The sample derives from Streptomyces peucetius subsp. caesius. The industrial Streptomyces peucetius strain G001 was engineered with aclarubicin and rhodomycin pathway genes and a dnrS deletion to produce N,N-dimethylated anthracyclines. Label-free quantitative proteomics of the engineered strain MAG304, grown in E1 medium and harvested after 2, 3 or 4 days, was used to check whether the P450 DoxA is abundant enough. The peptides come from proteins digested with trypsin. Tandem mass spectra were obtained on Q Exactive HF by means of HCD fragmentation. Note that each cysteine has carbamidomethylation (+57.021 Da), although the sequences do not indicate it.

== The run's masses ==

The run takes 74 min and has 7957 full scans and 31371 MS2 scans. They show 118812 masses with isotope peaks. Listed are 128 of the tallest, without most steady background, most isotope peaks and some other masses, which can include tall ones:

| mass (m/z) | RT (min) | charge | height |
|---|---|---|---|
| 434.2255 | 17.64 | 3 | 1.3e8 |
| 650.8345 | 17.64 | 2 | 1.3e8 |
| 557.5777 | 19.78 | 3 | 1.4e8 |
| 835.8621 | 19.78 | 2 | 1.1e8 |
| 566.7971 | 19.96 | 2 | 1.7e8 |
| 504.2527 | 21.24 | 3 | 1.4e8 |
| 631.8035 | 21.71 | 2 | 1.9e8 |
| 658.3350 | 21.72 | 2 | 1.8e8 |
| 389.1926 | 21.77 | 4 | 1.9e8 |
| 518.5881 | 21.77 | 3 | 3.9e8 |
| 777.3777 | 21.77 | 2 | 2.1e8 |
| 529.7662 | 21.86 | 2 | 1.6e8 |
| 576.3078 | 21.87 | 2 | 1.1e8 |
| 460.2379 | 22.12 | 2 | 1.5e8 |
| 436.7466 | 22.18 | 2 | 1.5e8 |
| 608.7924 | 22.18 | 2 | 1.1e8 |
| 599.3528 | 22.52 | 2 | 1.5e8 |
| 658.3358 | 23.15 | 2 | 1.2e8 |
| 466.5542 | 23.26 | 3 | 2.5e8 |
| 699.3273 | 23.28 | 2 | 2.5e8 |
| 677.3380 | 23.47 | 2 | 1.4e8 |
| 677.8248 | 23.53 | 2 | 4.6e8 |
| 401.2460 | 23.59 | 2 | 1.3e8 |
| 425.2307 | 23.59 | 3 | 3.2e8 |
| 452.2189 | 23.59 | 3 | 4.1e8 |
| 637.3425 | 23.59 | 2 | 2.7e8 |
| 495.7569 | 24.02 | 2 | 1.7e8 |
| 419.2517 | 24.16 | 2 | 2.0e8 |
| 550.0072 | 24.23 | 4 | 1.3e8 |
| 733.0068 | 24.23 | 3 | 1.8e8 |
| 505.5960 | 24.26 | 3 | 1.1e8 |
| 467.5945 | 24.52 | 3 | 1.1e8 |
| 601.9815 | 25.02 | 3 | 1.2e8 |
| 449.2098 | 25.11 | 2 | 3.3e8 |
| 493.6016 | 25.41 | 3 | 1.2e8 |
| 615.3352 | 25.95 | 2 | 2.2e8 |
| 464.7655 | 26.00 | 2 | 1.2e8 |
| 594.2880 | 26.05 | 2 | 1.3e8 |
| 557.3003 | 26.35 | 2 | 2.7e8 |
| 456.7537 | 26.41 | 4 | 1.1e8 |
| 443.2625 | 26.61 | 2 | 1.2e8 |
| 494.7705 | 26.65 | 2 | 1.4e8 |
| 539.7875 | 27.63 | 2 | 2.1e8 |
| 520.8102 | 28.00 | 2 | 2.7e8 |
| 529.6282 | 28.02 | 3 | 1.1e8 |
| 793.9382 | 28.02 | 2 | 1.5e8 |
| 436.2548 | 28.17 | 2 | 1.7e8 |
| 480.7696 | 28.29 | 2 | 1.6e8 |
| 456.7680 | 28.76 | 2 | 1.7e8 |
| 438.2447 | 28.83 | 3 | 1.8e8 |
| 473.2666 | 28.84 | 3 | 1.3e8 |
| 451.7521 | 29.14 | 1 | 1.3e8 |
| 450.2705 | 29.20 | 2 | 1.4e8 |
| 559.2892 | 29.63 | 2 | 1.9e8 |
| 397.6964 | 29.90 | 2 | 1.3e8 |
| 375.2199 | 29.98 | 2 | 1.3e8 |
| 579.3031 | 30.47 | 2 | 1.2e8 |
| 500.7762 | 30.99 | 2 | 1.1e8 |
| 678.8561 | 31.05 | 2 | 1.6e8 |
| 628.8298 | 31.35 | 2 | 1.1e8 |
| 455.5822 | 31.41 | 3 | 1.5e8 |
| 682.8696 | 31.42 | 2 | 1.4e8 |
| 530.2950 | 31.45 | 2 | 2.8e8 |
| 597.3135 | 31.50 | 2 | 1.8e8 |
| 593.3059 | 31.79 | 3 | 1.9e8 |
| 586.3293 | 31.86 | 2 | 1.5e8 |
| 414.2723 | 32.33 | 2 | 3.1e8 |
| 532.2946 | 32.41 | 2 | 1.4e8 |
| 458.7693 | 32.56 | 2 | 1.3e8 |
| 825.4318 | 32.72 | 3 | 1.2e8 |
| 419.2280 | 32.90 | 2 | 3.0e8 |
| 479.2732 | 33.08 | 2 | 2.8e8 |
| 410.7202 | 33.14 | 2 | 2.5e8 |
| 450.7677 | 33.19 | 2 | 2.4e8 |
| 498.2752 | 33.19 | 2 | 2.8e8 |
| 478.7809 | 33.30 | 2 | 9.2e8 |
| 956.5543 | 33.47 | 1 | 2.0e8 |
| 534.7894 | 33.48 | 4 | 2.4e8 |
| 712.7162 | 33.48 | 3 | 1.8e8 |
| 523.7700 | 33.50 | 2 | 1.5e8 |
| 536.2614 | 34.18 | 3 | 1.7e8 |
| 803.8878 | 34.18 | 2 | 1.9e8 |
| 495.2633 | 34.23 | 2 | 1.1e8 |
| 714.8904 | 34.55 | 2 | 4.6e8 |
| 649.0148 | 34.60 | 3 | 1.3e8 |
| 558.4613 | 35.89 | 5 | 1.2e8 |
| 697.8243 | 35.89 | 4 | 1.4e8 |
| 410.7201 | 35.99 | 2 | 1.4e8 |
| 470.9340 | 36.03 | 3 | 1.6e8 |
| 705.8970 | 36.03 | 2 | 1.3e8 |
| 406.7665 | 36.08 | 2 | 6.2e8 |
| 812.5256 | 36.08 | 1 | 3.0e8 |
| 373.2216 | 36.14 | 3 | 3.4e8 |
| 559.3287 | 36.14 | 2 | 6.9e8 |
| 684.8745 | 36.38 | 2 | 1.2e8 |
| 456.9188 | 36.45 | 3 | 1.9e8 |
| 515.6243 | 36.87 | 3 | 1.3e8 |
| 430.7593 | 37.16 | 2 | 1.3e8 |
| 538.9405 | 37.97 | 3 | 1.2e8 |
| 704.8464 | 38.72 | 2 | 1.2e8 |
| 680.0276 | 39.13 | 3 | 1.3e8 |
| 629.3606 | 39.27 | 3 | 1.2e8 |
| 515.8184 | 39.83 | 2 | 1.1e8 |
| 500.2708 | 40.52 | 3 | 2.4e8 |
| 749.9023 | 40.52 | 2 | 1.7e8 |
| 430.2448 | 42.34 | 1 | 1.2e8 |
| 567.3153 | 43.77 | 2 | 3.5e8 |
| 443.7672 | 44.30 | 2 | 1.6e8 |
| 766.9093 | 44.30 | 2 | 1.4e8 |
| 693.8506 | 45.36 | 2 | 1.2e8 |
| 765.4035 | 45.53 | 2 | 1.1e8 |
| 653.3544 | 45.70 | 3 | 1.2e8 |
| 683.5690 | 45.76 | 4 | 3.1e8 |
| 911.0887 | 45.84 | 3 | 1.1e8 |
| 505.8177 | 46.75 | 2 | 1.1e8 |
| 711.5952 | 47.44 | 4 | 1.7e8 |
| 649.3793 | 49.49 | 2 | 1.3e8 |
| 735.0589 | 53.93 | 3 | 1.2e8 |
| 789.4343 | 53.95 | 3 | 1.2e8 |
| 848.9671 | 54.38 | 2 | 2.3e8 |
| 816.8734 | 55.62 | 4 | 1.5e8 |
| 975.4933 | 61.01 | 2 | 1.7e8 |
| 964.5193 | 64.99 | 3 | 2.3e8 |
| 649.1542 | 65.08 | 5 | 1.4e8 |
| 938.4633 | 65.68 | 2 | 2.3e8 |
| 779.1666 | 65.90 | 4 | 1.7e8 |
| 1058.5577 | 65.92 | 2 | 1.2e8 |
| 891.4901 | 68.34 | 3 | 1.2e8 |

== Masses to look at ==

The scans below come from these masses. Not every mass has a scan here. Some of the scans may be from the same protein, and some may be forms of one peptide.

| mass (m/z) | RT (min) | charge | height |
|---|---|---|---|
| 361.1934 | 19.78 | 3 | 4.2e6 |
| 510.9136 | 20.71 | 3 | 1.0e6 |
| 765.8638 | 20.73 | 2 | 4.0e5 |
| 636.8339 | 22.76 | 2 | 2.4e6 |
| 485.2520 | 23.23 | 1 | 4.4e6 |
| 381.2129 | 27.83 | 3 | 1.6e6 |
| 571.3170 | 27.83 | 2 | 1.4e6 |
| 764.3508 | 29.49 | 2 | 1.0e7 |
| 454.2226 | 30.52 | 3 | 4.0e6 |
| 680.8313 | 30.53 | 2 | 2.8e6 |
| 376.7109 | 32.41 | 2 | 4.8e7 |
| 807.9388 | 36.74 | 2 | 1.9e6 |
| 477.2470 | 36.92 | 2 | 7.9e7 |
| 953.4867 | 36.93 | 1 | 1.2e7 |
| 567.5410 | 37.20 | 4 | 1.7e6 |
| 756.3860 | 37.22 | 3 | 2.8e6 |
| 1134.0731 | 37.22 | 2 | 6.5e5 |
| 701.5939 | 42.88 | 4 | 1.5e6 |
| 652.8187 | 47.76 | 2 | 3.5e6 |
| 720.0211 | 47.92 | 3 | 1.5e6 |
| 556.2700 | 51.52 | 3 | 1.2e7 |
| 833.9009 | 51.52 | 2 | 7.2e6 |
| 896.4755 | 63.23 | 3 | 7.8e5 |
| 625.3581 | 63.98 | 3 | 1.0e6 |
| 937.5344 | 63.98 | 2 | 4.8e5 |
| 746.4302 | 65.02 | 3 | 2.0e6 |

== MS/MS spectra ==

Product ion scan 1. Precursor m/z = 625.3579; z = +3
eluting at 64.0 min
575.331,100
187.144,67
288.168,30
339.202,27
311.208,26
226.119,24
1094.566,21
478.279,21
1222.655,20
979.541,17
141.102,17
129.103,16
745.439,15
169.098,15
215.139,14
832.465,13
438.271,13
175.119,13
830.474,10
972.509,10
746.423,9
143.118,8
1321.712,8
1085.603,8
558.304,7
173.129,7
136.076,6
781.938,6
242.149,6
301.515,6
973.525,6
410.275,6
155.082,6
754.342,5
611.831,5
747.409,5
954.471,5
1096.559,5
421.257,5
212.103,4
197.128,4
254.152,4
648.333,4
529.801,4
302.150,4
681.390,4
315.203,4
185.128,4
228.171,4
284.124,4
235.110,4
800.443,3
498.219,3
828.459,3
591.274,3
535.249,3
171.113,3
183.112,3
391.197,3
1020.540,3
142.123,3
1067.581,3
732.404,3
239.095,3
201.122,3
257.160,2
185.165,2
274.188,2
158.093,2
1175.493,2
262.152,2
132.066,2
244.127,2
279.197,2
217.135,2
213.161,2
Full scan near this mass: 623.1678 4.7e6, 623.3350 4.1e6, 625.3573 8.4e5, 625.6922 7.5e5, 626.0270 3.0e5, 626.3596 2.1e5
Ranking: {"TLPAGLVKDFSGLPGFVR": 0.99}
Assignments: int. PA-CO (141.102), int. GL-CO (143.118), int. PG (155.082), y1-NH3 (158.093), int. PA (169.098), int. GL (171.113), y1 (175.119), int. LV-CO (185.165), a2 (187.144), b2-H2O (197.128), int. LV (213.161), b2 (215.139), int. PAG (226.119), int. VK (228.171), int. FS (235.110), int. AGL (242.149), y2-NH3 (257.160), y2 (274.188), y5++ (288.168), int. PGF (302.150), int. LPAG (339.202), int. KDF (391.197), y3 (421.257), int. PAGLV (438.271), y4 (478.279), y5-NH3 (558.304), y5 (575.331), y11++ (611.831), y7 (745.439), y14++ (746.423), y15++ (781.938), y16++ (830.474), y8 (832.465), y9 (979.541), y10 (1094.566), y11 (1222.655), y12 (1321.712)

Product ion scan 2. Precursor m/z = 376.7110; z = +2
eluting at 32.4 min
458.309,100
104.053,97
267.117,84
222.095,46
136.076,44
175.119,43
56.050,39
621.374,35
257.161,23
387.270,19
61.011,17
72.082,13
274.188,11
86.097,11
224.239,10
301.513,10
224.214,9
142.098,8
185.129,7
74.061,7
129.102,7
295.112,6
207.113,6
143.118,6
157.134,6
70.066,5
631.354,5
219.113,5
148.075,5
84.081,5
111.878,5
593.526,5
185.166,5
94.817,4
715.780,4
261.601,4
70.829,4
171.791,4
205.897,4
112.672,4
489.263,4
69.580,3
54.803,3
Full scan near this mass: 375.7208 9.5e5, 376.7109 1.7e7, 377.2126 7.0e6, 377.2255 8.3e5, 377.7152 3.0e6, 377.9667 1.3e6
Ranking: no confident match

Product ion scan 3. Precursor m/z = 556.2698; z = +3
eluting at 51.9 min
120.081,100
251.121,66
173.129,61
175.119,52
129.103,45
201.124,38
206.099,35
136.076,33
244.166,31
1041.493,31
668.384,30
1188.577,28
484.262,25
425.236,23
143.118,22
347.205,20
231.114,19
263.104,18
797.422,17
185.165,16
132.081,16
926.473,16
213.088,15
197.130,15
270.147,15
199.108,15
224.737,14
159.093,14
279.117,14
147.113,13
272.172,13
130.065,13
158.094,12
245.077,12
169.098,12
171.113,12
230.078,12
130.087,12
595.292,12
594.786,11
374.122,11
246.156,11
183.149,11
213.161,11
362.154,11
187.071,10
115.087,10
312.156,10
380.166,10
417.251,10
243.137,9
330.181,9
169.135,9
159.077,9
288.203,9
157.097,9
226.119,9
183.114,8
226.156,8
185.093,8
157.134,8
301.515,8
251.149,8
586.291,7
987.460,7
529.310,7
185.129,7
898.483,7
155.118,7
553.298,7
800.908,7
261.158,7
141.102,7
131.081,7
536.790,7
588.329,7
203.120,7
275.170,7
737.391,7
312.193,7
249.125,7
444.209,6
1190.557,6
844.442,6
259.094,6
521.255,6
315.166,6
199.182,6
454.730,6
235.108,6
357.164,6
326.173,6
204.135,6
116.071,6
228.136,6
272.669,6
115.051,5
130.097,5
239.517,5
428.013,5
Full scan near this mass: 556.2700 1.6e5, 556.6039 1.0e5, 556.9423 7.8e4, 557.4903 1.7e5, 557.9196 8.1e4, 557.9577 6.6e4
Ranking: {"MFTVFDEELAHTAR": 0.99}
Assignments: immonium F (120.081), y1-NH3 (158.094), y1 (175.119), y2 (246.156), a2 (251.121), b2 (279.117), y3-NH3 (330.181), y3 (347.205), b3-H2O (362.154), int. DEE (374.122), b3 (380.166), y8-H2O++ (454.730), y4 (484.262), y9++ (521.255), y10++ (594.786), y10++ isotope (595.292), y6 (668.384), y7 (797.422), y8 (926.473), y9 (1041.493), y10 (1188.577)

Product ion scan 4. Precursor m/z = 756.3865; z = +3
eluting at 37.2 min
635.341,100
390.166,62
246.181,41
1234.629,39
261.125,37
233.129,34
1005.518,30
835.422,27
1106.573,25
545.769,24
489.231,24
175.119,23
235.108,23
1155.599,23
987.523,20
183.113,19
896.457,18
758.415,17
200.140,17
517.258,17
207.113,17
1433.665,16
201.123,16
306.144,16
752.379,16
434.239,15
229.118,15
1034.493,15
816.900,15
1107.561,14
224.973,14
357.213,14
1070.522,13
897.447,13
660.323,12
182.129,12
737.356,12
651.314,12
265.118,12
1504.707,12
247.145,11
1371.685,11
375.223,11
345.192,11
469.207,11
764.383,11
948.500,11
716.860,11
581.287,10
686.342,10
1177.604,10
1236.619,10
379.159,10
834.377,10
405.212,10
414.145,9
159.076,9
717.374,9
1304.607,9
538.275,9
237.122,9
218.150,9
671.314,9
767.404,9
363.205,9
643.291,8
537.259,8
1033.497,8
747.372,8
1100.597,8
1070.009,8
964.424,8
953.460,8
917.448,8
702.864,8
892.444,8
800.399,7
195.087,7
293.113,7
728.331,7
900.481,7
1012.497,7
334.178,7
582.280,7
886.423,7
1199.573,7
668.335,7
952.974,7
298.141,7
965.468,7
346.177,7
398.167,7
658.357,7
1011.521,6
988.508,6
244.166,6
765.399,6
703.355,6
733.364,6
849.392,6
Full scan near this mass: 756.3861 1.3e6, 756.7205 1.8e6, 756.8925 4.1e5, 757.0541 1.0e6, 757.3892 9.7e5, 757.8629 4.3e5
Ranking: {"KAYAYAVEHGATGIAEPYEVK": 0.99}
Assignments: int. TG (159.076), b2-H2O (182.129), b2-NH3 (183.113), int. HG (195.087), b2 (200.140), int. VE-CO (201.123), int. AY-CO (207.113), int. VE (229.118), int. PY-CO (233.129), int. AY (235.108), y2 (246.181), int. PY (261.125), int. YE-CO (265.118), int. YE (293.113), int. AEP (298.141), int. AYA (306.144), int. YAV (334.178), b3-H2O (345.192), b3-NH3 (346.177), y3-H2O (357.213), b3 (363.205), y3 (375.223), int. EPY (390.166), int. YAY (398.167), int. AYAV (405.212), b4 (434.239), int. AYAY (469.207), int. PYEV (489.231), b9++ (517.258), b10-NH3++ (537.259), b10++ (545.769), b11++ (581.287), y5 (635.341), b6-NH3 (651.314), b13++ (660.323), b6 (668.335), y13++ (686.342), b14++ (716.860), b15++ (752.379), y6 (764.383), b7 (767.404), y15++ (800.399), b16++ (816.900), y7 (835.422), b8 (896.457), y17++ (917.448), y8 (948.500), y18++ (952.974), y9-H2O (987.523), y9-NH3 (988.508), y9 (1005.518), b9 (1033.497), y19++ (1034.493), y20++ (1070.009), y10 (1106.573), y11 (1177.604), y12 (1234.629), y13 (1371.685)

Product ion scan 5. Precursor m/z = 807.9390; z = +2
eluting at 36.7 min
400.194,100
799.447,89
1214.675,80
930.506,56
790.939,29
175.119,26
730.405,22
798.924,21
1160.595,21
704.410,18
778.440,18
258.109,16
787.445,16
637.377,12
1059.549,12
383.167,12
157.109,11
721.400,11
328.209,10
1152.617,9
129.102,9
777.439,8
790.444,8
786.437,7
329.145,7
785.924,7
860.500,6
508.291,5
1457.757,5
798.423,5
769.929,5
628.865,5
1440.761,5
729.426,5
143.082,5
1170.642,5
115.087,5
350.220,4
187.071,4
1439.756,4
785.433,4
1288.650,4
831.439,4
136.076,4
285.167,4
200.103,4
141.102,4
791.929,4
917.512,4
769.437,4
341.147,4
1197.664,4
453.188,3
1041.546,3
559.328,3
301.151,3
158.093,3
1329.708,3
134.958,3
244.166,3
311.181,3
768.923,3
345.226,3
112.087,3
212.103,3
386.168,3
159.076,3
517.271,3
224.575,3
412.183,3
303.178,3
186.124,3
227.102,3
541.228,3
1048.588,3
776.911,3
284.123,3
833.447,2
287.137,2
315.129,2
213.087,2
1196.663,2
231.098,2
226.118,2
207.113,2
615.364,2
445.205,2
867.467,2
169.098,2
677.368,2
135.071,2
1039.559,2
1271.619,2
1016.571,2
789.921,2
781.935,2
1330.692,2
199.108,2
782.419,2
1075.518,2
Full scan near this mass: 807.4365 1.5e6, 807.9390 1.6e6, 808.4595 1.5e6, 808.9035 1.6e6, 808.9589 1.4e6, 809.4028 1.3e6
Ranking: {"RQDPTVGITALGTER picked at isotope +1": 0.99}
Assignments: immonium R-NH3 (112.087), y1-H2O (157.109), y1-NH3 (158.093), y1 (175.119), b2 (285.167), y2-NH3 (287.137), int. QDP (341.147), b3-NH3 (383.167), b3 (400.194), y4-NH3 (445.205), precursor-H2O++ (798.423), precursor-NH3++ (798.924), y8 (860.500), b8 (867.467), y9 (917.512), y10 (1016.571), b10 (1039.559), b11 (1152.617), y12-H2O (1196.663), y12-NH3 (1197.664), y12 (1214.675), y13 (1329.708), b14 (1439.756), y14-NH3 (1440.761), y14 (1457.757)

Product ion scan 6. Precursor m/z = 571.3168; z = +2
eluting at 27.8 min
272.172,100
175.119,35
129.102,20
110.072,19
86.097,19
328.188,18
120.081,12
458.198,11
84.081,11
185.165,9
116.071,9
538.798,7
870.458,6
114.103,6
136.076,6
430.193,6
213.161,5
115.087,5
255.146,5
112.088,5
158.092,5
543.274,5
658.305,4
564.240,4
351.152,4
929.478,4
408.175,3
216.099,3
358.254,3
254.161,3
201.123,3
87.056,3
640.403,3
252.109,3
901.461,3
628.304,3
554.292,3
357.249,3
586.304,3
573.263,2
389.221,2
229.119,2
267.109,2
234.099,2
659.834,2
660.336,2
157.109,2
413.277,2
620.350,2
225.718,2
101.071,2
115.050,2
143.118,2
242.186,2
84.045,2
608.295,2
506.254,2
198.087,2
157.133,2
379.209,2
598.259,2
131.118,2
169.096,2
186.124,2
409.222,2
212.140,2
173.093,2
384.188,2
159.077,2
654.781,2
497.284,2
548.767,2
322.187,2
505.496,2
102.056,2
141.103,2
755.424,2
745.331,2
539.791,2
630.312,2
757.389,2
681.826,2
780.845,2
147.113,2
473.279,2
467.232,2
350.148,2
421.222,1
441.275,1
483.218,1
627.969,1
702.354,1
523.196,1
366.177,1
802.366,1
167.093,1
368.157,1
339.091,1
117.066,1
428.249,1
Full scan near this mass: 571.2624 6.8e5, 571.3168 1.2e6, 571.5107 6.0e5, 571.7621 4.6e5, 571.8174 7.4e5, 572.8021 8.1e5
Ranking: {"LVDLKADDPR": 0.99}
Assignments: immonium K-NH3 (84.081), immonium L/I (86.097), immonium R-NH3 (112.088), y1-H2O (157.109), y1-NH3 (158.092), y1 (175.119), a2 (185.165), int. DL-CO (201.123), b2 (213.161), int. DL (229.119), int. LK (242.186), y2-H2O (254.161), y2-NH3 (255.146), y2 (272.172), b3 (328.188), a4 (413.277), int. DLKA (428.249), int. KADD (430.193), b4 (441.275), y9-NH3++ (506.254), y5 (573.263), b6 (640.403), b7 (755.424), b8 (870.458), y8 (929.478)

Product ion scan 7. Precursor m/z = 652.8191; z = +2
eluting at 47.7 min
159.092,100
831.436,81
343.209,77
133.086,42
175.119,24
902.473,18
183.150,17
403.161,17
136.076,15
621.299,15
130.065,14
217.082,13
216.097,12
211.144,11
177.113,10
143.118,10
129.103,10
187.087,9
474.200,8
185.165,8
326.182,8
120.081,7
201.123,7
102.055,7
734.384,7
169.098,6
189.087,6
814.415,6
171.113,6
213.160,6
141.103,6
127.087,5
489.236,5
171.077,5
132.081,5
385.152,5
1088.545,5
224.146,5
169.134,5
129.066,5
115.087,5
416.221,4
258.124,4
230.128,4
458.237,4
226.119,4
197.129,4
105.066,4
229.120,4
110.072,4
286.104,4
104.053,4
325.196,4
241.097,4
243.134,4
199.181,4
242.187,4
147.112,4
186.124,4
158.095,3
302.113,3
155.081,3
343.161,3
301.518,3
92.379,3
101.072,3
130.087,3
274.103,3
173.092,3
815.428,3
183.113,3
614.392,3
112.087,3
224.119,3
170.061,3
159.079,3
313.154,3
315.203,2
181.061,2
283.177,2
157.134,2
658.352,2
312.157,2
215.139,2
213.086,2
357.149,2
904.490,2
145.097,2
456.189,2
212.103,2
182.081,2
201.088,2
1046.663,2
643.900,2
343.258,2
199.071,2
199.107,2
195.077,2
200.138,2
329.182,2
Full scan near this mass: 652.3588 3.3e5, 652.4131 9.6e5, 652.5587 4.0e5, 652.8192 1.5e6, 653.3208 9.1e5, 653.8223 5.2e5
Ranking: {"TDWAPLYDPAR": 0.99}
Assignments: immonium R-NH3 (112.087), immonium Y (136.076), int. AP-CO (141.103), y1-NH3 (158.095), immonium W (159.092), int. AP (169.098), y1 (175.119), int. PL-CO (183.150), a2 (189.087), b2-H2O (199.071), int. PL (211.144), int. DP (213.086), b2 (217.082), int. WA-CO (230.128), int. WA (258.124), int. DW (302.113), y3-H2O (325.196), y3-NH3 (326.182), y3 (343.209), b3-H2O (385.152), b3 (403.161), y7++ (416.221), b4-H2O (456.189), y4 (458.237), b4 (474.200), int. PLYD (489.236), y5 (621.299), y6 (734.384), y7-NH3 (814.415), y7 (831.436), y8 (902.473), y9 (1088.545)

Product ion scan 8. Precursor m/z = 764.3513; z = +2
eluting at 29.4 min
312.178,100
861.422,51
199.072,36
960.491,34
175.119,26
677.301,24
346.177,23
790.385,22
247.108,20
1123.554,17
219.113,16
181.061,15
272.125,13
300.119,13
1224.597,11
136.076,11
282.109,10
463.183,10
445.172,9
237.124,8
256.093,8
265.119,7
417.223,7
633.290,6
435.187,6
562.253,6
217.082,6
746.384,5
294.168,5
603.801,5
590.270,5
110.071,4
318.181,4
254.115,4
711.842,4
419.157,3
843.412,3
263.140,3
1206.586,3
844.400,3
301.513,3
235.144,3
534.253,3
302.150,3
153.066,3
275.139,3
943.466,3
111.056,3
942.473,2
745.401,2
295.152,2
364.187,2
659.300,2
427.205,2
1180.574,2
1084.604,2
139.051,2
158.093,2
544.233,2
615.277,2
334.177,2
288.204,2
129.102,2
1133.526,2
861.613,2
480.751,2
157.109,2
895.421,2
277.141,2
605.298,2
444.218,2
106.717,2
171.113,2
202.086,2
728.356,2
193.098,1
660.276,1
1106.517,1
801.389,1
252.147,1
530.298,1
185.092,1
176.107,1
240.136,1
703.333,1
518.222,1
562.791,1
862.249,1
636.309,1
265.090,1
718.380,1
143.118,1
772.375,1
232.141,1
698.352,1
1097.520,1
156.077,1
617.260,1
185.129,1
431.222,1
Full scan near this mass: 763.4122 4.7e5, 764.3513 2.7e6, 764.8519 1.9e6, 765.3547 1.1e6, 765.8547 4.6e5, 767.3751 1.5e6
Ranking: unidentified

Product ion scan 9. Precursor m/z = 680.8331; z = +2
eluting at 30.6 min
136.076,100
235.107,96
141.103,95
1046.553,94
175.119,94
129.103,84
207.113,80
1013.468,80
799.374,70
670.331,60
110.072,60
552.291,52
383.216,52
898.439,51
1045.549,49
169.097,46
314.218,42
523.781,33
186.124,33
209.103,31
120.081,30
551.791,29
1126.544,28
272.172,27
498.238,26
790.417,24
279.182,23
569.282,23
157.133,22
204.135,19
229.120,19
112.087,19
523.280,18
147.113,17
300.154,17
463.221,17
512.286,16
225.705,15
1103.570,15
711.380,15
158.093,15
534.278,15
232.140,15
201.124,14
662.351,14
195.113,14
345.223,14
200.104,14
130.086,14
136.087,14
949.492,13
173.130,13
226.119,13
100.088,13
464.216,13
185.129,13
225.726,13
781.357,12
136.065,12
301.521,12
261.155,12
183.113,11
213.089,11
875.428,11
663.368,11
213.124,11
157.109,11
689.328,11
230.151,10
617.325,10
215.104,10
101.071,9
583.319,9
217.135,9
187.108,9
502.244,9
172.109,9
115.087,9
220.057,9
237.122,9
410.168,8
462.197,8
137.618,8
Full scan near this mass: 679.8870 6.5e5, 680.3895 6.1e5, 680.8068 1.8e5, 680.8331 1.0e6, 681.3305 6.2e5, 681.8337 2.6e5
Ranking: {"YAIDVETADAHR": 0.99}
Assignments: immonium H (110.072), immonium R-NH3 (112.087), immonium Y (136.076), y1-H2O (157.109), y1-NH3 (158.093), y1 (175.119), a2 (207.113), b2 (235.107), int. AID (300.154), y3 (383.216), b4 (463.221), y4 (498.238), y5 (569.282), y6 (670.331), y7-H2O (781.357), y7 (799.374), y8 (898.439), y9 (1013.468), y10 (1126.544)

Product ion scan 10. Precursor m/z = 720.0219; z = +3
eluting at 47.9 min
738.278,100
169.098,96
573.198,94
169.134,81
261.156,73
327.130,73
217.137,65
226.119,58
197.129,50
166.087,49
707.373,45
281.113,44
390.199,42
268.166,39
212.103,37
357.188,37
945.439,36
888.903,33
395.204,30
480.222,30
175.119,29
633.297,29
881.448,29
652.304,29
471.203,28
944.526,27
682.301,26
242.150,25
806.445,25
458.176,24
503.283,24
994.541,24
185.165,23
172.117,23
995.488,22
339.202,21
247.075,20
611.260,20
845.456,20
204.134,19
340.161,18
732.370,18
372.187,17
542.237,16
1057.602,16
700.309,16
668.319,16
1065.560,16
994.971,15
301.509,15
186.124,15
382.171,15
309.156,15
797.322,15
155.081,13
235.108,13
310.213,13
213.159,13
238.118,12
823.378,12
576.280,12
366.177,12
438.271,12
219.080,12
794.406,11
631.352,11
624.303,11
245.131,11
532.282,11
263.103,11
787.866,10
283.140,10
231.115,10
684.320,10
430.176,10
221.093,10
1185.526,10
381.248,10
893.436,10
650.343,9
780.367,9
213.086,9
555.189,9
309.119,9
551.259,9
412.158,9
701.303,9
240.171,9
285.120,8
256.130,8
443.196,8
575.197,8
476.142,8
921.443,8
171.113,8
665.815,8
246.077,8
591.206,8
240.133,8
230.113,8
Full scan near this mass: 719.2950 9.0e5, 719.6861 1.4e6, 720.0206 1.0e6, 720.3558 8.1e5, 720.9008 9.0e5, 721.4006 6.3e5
Ranking: not identified

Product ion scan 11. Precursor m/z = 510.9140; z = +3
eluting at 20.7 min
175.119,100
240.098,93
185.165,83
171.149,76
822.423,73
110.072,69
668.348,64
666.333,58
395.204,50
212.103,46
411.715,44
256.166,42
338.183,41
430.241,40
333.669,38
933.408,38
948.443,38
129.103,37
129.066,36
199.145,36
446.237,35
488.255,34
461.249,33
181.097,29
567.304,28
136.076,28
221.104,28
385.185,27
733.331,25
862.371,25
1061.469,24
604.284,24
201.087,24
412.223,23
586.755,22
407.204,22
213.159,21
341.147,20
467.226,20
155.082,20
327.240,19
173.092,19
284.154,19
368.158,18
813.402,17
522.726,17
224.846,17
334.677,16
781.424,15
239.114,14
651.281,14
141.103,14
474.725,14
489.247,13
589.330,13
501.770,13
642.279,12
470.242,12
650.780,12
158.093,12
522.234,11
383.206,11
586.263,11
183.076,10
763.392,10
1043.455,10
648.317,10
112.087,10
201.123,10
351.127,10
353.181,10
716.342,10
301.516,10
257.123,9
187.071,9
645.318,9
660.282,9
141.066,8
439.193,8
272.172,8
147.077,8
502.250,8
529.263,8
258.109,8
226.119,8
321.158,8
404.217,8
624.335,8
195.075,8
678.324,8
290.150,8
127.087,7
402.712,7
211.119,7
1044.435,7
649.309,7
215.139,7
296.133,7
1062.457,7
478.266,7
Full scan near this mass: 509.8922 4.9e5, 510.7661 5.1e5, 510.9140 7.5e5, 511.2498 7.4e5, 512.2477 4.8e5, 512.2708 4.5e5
Ranking: {"IVEQQAEEHEYR": 0.99}
Assignments: immonium H (110.072), immonium R-NH3 (112.087), immonium Y (136.076), y1-NH3 (158.093), y1 (175.119), a2 (185.165), b2 (213.159), y2-NH3 (321.158), y2 (338.183), y3 (467.226), y8-H2O++ (522.234), y8-NH3++ (522.726), y9-NH3++ (586.755), y4 (604.284), y10-H2O++ (650.780), y10-NH3++ (651.281), y5 (733.331), y6 (862.371), y7 (933.408), y8-H2O (1043.455), y8-NH3 (1044.435), y8 (1061.469)

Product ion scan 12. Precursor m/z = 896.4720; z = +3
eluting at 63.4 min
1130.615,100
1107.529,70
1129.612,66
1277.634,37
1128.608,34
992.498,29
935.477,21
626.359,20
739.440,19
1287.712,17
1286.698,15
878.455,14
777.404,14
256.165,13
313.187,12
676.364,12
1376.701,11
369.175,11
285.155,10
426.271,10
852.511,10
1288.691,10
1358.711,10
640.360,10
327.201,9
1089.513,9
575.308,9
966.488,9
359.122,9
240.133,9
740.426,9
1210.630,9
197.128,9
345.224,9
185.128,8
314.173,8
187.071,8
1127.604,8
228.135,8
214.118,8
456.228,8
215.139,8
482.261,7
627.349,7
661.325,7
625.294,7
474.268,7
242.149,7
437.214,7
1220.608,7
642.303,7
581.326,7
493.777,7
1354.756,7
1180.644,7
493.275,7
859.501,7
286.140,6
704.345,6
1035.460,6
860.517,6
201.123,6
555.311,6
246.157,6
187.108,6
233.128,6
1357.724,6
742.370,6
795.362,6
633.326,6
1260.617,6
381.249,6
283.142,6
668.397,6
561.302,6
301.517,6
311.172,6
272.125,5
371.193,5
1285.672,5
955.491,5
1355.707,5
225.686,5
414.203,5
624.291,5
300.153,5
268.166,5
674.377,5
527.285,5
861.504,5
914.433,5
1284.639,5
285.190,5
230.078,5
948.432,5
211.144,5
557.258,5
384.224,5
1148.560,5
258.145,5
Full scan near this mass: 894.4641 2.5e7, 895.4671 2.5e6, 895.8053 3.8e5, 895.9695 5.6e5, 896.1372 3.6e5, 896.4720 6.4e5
Ranking: {"IAAAVAELIGEGDVVGLN(+0.98)GGTTTTEVAR picked at isotope +2": 0.90}
Assignments: b2 (185.128), int. AAA (214.118), int. N(+0.98)GG (230.078), int. AAV (242.149), y2 (246.157), b3 (256.165), int. GDV (272.125), int. GLN(+0.98) (286.140), int. VAE (300.153), int. AAAV (313.187), int. AEL (314.173), b4 (327.201), y3 (345.224), int. GEGD (359.122), int. AVAE (371.193), b5 (426.271), y4 (474.268), y5 (575.308), b7 (626.359), y6 (676.364), b8 (739.440), y7 (777.404), b9 (852.511), y8 (878.455), y9 (935.477), y10 (992.498), y11-H2O (1089.513), y11 (1107.529), b13 (1210.630), y12 (1220.608), y13-NH3 (1260.617), y13 (1277.634), y14-H2O (1358.711), y14 (1376.701)

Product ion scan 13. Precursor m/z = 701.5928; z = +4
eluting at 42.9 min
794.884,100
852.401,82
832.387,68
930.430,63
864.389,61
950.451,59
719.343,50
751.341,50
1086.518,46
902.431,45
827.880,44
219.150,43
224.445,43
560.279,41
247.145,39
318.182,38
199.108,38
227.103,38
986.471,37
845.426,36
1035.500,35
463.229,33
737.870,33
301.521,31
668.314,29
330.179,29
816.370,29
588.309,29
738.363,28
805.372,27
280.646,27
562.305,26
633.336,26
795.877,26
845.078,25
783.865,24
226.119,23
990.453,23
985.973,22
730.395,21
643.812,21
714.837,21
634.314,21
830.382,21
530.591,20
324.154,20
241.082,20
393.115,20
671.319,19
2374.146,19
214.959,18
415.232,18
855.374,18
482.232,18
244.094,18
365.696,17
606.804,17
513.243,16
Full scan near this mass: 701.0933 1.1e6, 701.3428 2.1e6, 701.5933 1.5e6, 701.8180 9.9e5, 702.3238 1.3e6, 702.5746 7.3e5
Ranking: {"DGPPEVHVAPVDGGPSDRLTHWGSYR picked at isotope +2": 0.90}
Assignments: int. PPE (324.154), int. PEVH (463.229), y4 (482.232), int. PPEVH (560.279), y9++ (588.309), int. PEVHVA (633.336), y5 (668.314), y12++ (737.870), y14++ (794.884), y6 (805.372), y15++ (852.401), b9 (902.431), y17++ (950.451), y18++ (985.973), y18++ isotope (986.471), y19++ (1035.500)

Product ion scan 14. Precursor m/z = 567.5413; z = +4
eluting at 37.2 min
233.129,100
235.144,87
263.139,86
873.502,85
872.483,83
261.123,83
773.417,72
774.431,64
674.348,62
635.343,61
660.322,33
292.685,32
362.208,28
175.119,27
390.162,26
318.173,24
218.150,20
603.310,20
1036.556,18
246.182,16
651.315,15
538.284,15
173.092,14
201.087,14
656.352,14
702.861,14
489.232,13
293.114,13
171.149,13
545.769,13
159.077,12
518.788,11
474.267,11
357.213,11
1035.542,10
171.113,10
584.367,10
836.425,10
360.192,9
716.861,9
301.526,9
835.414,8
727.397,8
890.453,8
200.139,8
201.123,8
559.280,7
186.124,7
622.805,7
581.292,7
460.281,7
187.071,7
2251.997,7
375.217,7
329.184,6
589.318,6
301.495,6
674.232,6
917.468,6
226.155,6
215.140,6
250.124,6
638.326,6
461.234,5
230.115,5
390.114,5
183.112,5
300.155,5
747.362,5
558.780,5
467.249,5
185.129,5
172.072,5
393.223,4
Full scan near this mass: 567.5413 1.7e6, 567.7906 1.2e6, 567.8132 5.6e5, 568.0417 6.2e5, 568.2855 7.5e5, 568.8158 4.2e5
Same neutral mass as scan 4, at another charge and at about the same time. Recurring here: scan 4's b11++, b13++, b14++, y2, y3, y5, y7 and y17++.
Ranking: {"KAYAYAVEHGATGIAEPYEVK": 0.99}
Assignments: b2-NH3 (183.112), b2 (200.139), y2 (246.182), y5++ (318.173), y3-H2O (357.213), y3 (375.217), y4 (538.284), b10++ (545.769), b11++ (581.292), y11++ (589.318), b12-H2O++ (622.805), y5 (635.343), b6-NH3 (651.315), b13++ (660.322), b14++ (716.861), y6-NH3 (747.362), y7 (835.414), y17++ (917.468)

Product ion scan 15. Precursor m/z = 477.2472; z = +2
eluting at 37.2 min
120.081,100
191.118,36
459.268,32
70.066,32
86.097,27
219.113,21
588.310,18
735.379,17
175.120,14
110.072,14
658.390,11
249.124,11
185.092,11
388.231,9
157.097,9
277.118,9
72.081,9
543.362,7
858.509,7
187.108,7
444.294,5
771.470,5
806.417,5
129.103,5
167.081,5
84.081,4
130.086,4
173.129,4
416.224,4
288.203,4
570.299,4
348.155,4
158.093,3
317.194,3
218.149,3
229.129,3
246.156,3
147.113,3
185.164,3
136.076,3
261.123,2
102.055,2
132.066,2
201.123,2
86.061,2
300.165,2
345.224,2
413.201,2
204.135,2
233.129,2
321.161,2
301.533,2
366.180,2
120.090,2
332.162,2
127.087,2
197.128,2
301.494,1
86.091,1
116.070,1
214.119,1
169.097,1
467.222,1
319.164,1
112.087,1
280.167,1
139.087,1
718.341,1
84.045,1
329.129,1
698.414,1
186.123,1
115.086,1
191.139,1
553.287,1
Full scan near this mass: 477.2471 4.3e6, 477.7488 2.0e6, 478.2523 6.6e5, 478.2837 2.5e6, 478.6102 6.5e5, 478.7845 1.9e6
Ranking: {"FAFEAAAAR": 0.99}
Assignments: immonium E-H2O (84.045), immonium E (102.055), immonium R-NH3 (112.087), immonium F (120.081), y1-NH3 (158.093), y1 (175.120), a2 (191.118), int. AAA (214.119), b2 (219.113), y2-NH3 (229.129), y2 (246.156), int. FE-CO (249.124), int. FE (277.118), y3-NH3 (300.165), y3 (317.194), int. AFE (348.155), b3 (366.180), y4 (388.231), y5 (459.268), y6-H2O (570.299), y6 (588.310), y7 (735.379), y8 (806.417)

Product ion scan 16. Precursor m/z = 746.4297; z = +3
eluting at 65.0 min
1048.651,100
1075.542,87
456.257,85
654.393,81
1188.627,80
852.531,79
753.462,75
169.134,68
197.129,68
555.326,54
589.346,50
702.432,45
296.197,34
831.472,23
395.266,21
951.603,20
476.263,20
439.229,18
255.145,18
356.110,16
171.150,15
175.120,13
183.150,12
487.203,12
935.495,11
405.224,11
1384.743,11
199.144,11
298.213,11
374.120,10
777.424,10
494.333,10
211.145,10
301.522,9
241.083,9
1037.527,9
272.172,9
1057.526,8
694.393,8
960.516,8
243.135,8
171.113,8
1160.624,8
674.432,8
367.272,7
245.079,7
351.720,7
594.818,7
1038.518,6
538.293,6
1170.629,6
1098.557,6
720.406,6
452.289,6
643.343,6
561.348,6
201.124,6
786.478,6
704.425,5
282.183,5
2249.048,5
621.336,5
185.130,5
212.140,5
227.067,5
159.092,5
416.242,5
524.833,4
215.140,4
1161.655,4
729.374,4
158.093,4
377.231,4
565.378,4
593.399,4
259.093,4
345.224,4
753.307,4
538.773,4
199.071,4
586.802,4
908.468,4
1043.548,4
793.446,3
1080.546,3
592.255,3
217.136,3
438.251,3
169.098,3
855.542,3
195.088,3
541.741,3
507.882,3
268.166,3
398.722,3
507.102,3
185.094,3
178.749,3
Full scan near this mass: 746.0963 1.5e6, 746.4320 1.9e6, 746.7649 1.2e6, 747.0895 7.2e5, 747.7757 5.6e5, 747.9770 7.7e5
Ranking: {"HGPIALIEEDLPVVVVVPSPR picked at isotope +1": 0.99}
Assignments: y1-NH3 (158.093), int. PV-CO (169.134), int. VV-CO (171.150), y1 (175.120), int. PI-CO (183.150), int. PS (185.094), int. IA (185.130), b2 (195.088), int. PV (197.129), int. VV (199.144), int. PI (211.145), int. IE-CO (215.140), int. ED-H2O (227.067), int. EE-H2O (241.083), int. IE (243.135), int. ED (245.079), y2-NH3 (255.145), int. EE (259.093), int. GPI (268.166), y2 (272.172), int. PIA (282.183), int. PVV (296.197), int. IAL (298.213), b7++ (351.720), int. EED-H2O (356.110), int. EED (374.120), y7++ (377.231), int. PIAL (395.266), b4 (405.224), b8++ (416.242), y4-H2O (438.251), y4-NH3 (439.229), y4 (456.257), b5 (476.263), int. IEED (487.203), int. PVVVV (494.333), y10++ (524.833), y5-NH3 (538.293), y5 (555.326), a6 (561.348), b6 (589.346), int. PVVVVV (593.399), b11++ (594.818), b12++ (643.343), y6 (654.393), a7 (674.432), b7 (702.432), y7 (753.462), b8 (831.472), y8 (852.531), y9 (951.603), b9 (960.516), y10 (1048.651), b10-H2O (1057.526), b10 (1075.542), b11 (1188.627), b13 (1384.743)

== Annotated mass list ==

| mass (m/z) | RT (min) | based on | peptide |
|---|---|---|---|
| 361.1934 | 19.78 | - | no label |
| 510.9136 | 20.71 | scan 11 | IVEQQAEEHEYR |
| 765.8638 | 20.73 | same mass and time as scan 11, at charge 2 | IVEQQAEEHEYR |
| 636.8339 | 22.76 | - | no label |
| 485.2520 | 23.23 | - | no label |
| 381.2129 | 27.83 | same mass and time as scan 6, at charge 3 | LVDLKADDPR |
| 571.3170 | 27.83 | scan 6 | LVDLKADDPR |
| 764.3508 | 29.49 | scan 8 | no label |
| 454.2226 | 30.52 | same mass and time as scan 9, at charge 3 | YAIDVETADAHR |
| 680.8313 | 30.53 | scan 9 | YAIDVETADAHR |
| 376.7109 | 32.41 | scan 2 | no label |
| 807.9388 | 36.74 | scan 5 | RQDPTVGITALGTER picked at isotope +1 |
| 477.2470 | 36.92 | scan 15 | FAFEAAAAR |
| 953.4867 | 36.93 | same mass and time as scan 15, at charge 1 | FAFEAAAAR |
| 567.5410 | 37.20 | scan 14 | KAYAYAVEHGATGIAEPYEVK |
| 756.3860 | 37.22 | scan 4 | KAYAYAVEHGATGIAEPYEVK |
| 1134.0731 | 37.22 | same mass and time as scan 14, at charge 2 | KAYAYAVEHGATGIAEPYEVK |
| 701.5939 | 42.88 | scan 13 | DGPPEVHVAPVDGGPSDRLTHWGSYR picked at isotope +2 |
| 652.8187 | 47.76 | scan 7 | TDWAPLYDPAR |
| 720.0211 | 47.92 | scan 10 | no label |
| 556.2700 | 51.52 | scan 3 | MFTVFDEELAHTAR |
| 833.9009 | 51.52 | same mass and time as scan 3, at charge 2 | MFTVFDEELAHTAR |
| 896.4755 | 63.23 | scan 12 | IAAAVAELIGEGDVVGLN(+0.98)GGTTTTEVAR picked at isotope +2 |
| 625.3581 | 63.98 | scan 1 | TLPAGLVKDFSGLPGFVR |
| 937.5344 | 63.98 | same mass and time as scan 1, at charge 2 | TLPAGLVKDFSGLPGFVR |
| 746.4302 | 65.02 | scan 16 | HGPIALIEEDLPVVVVVPSPR picked at isotope +1 |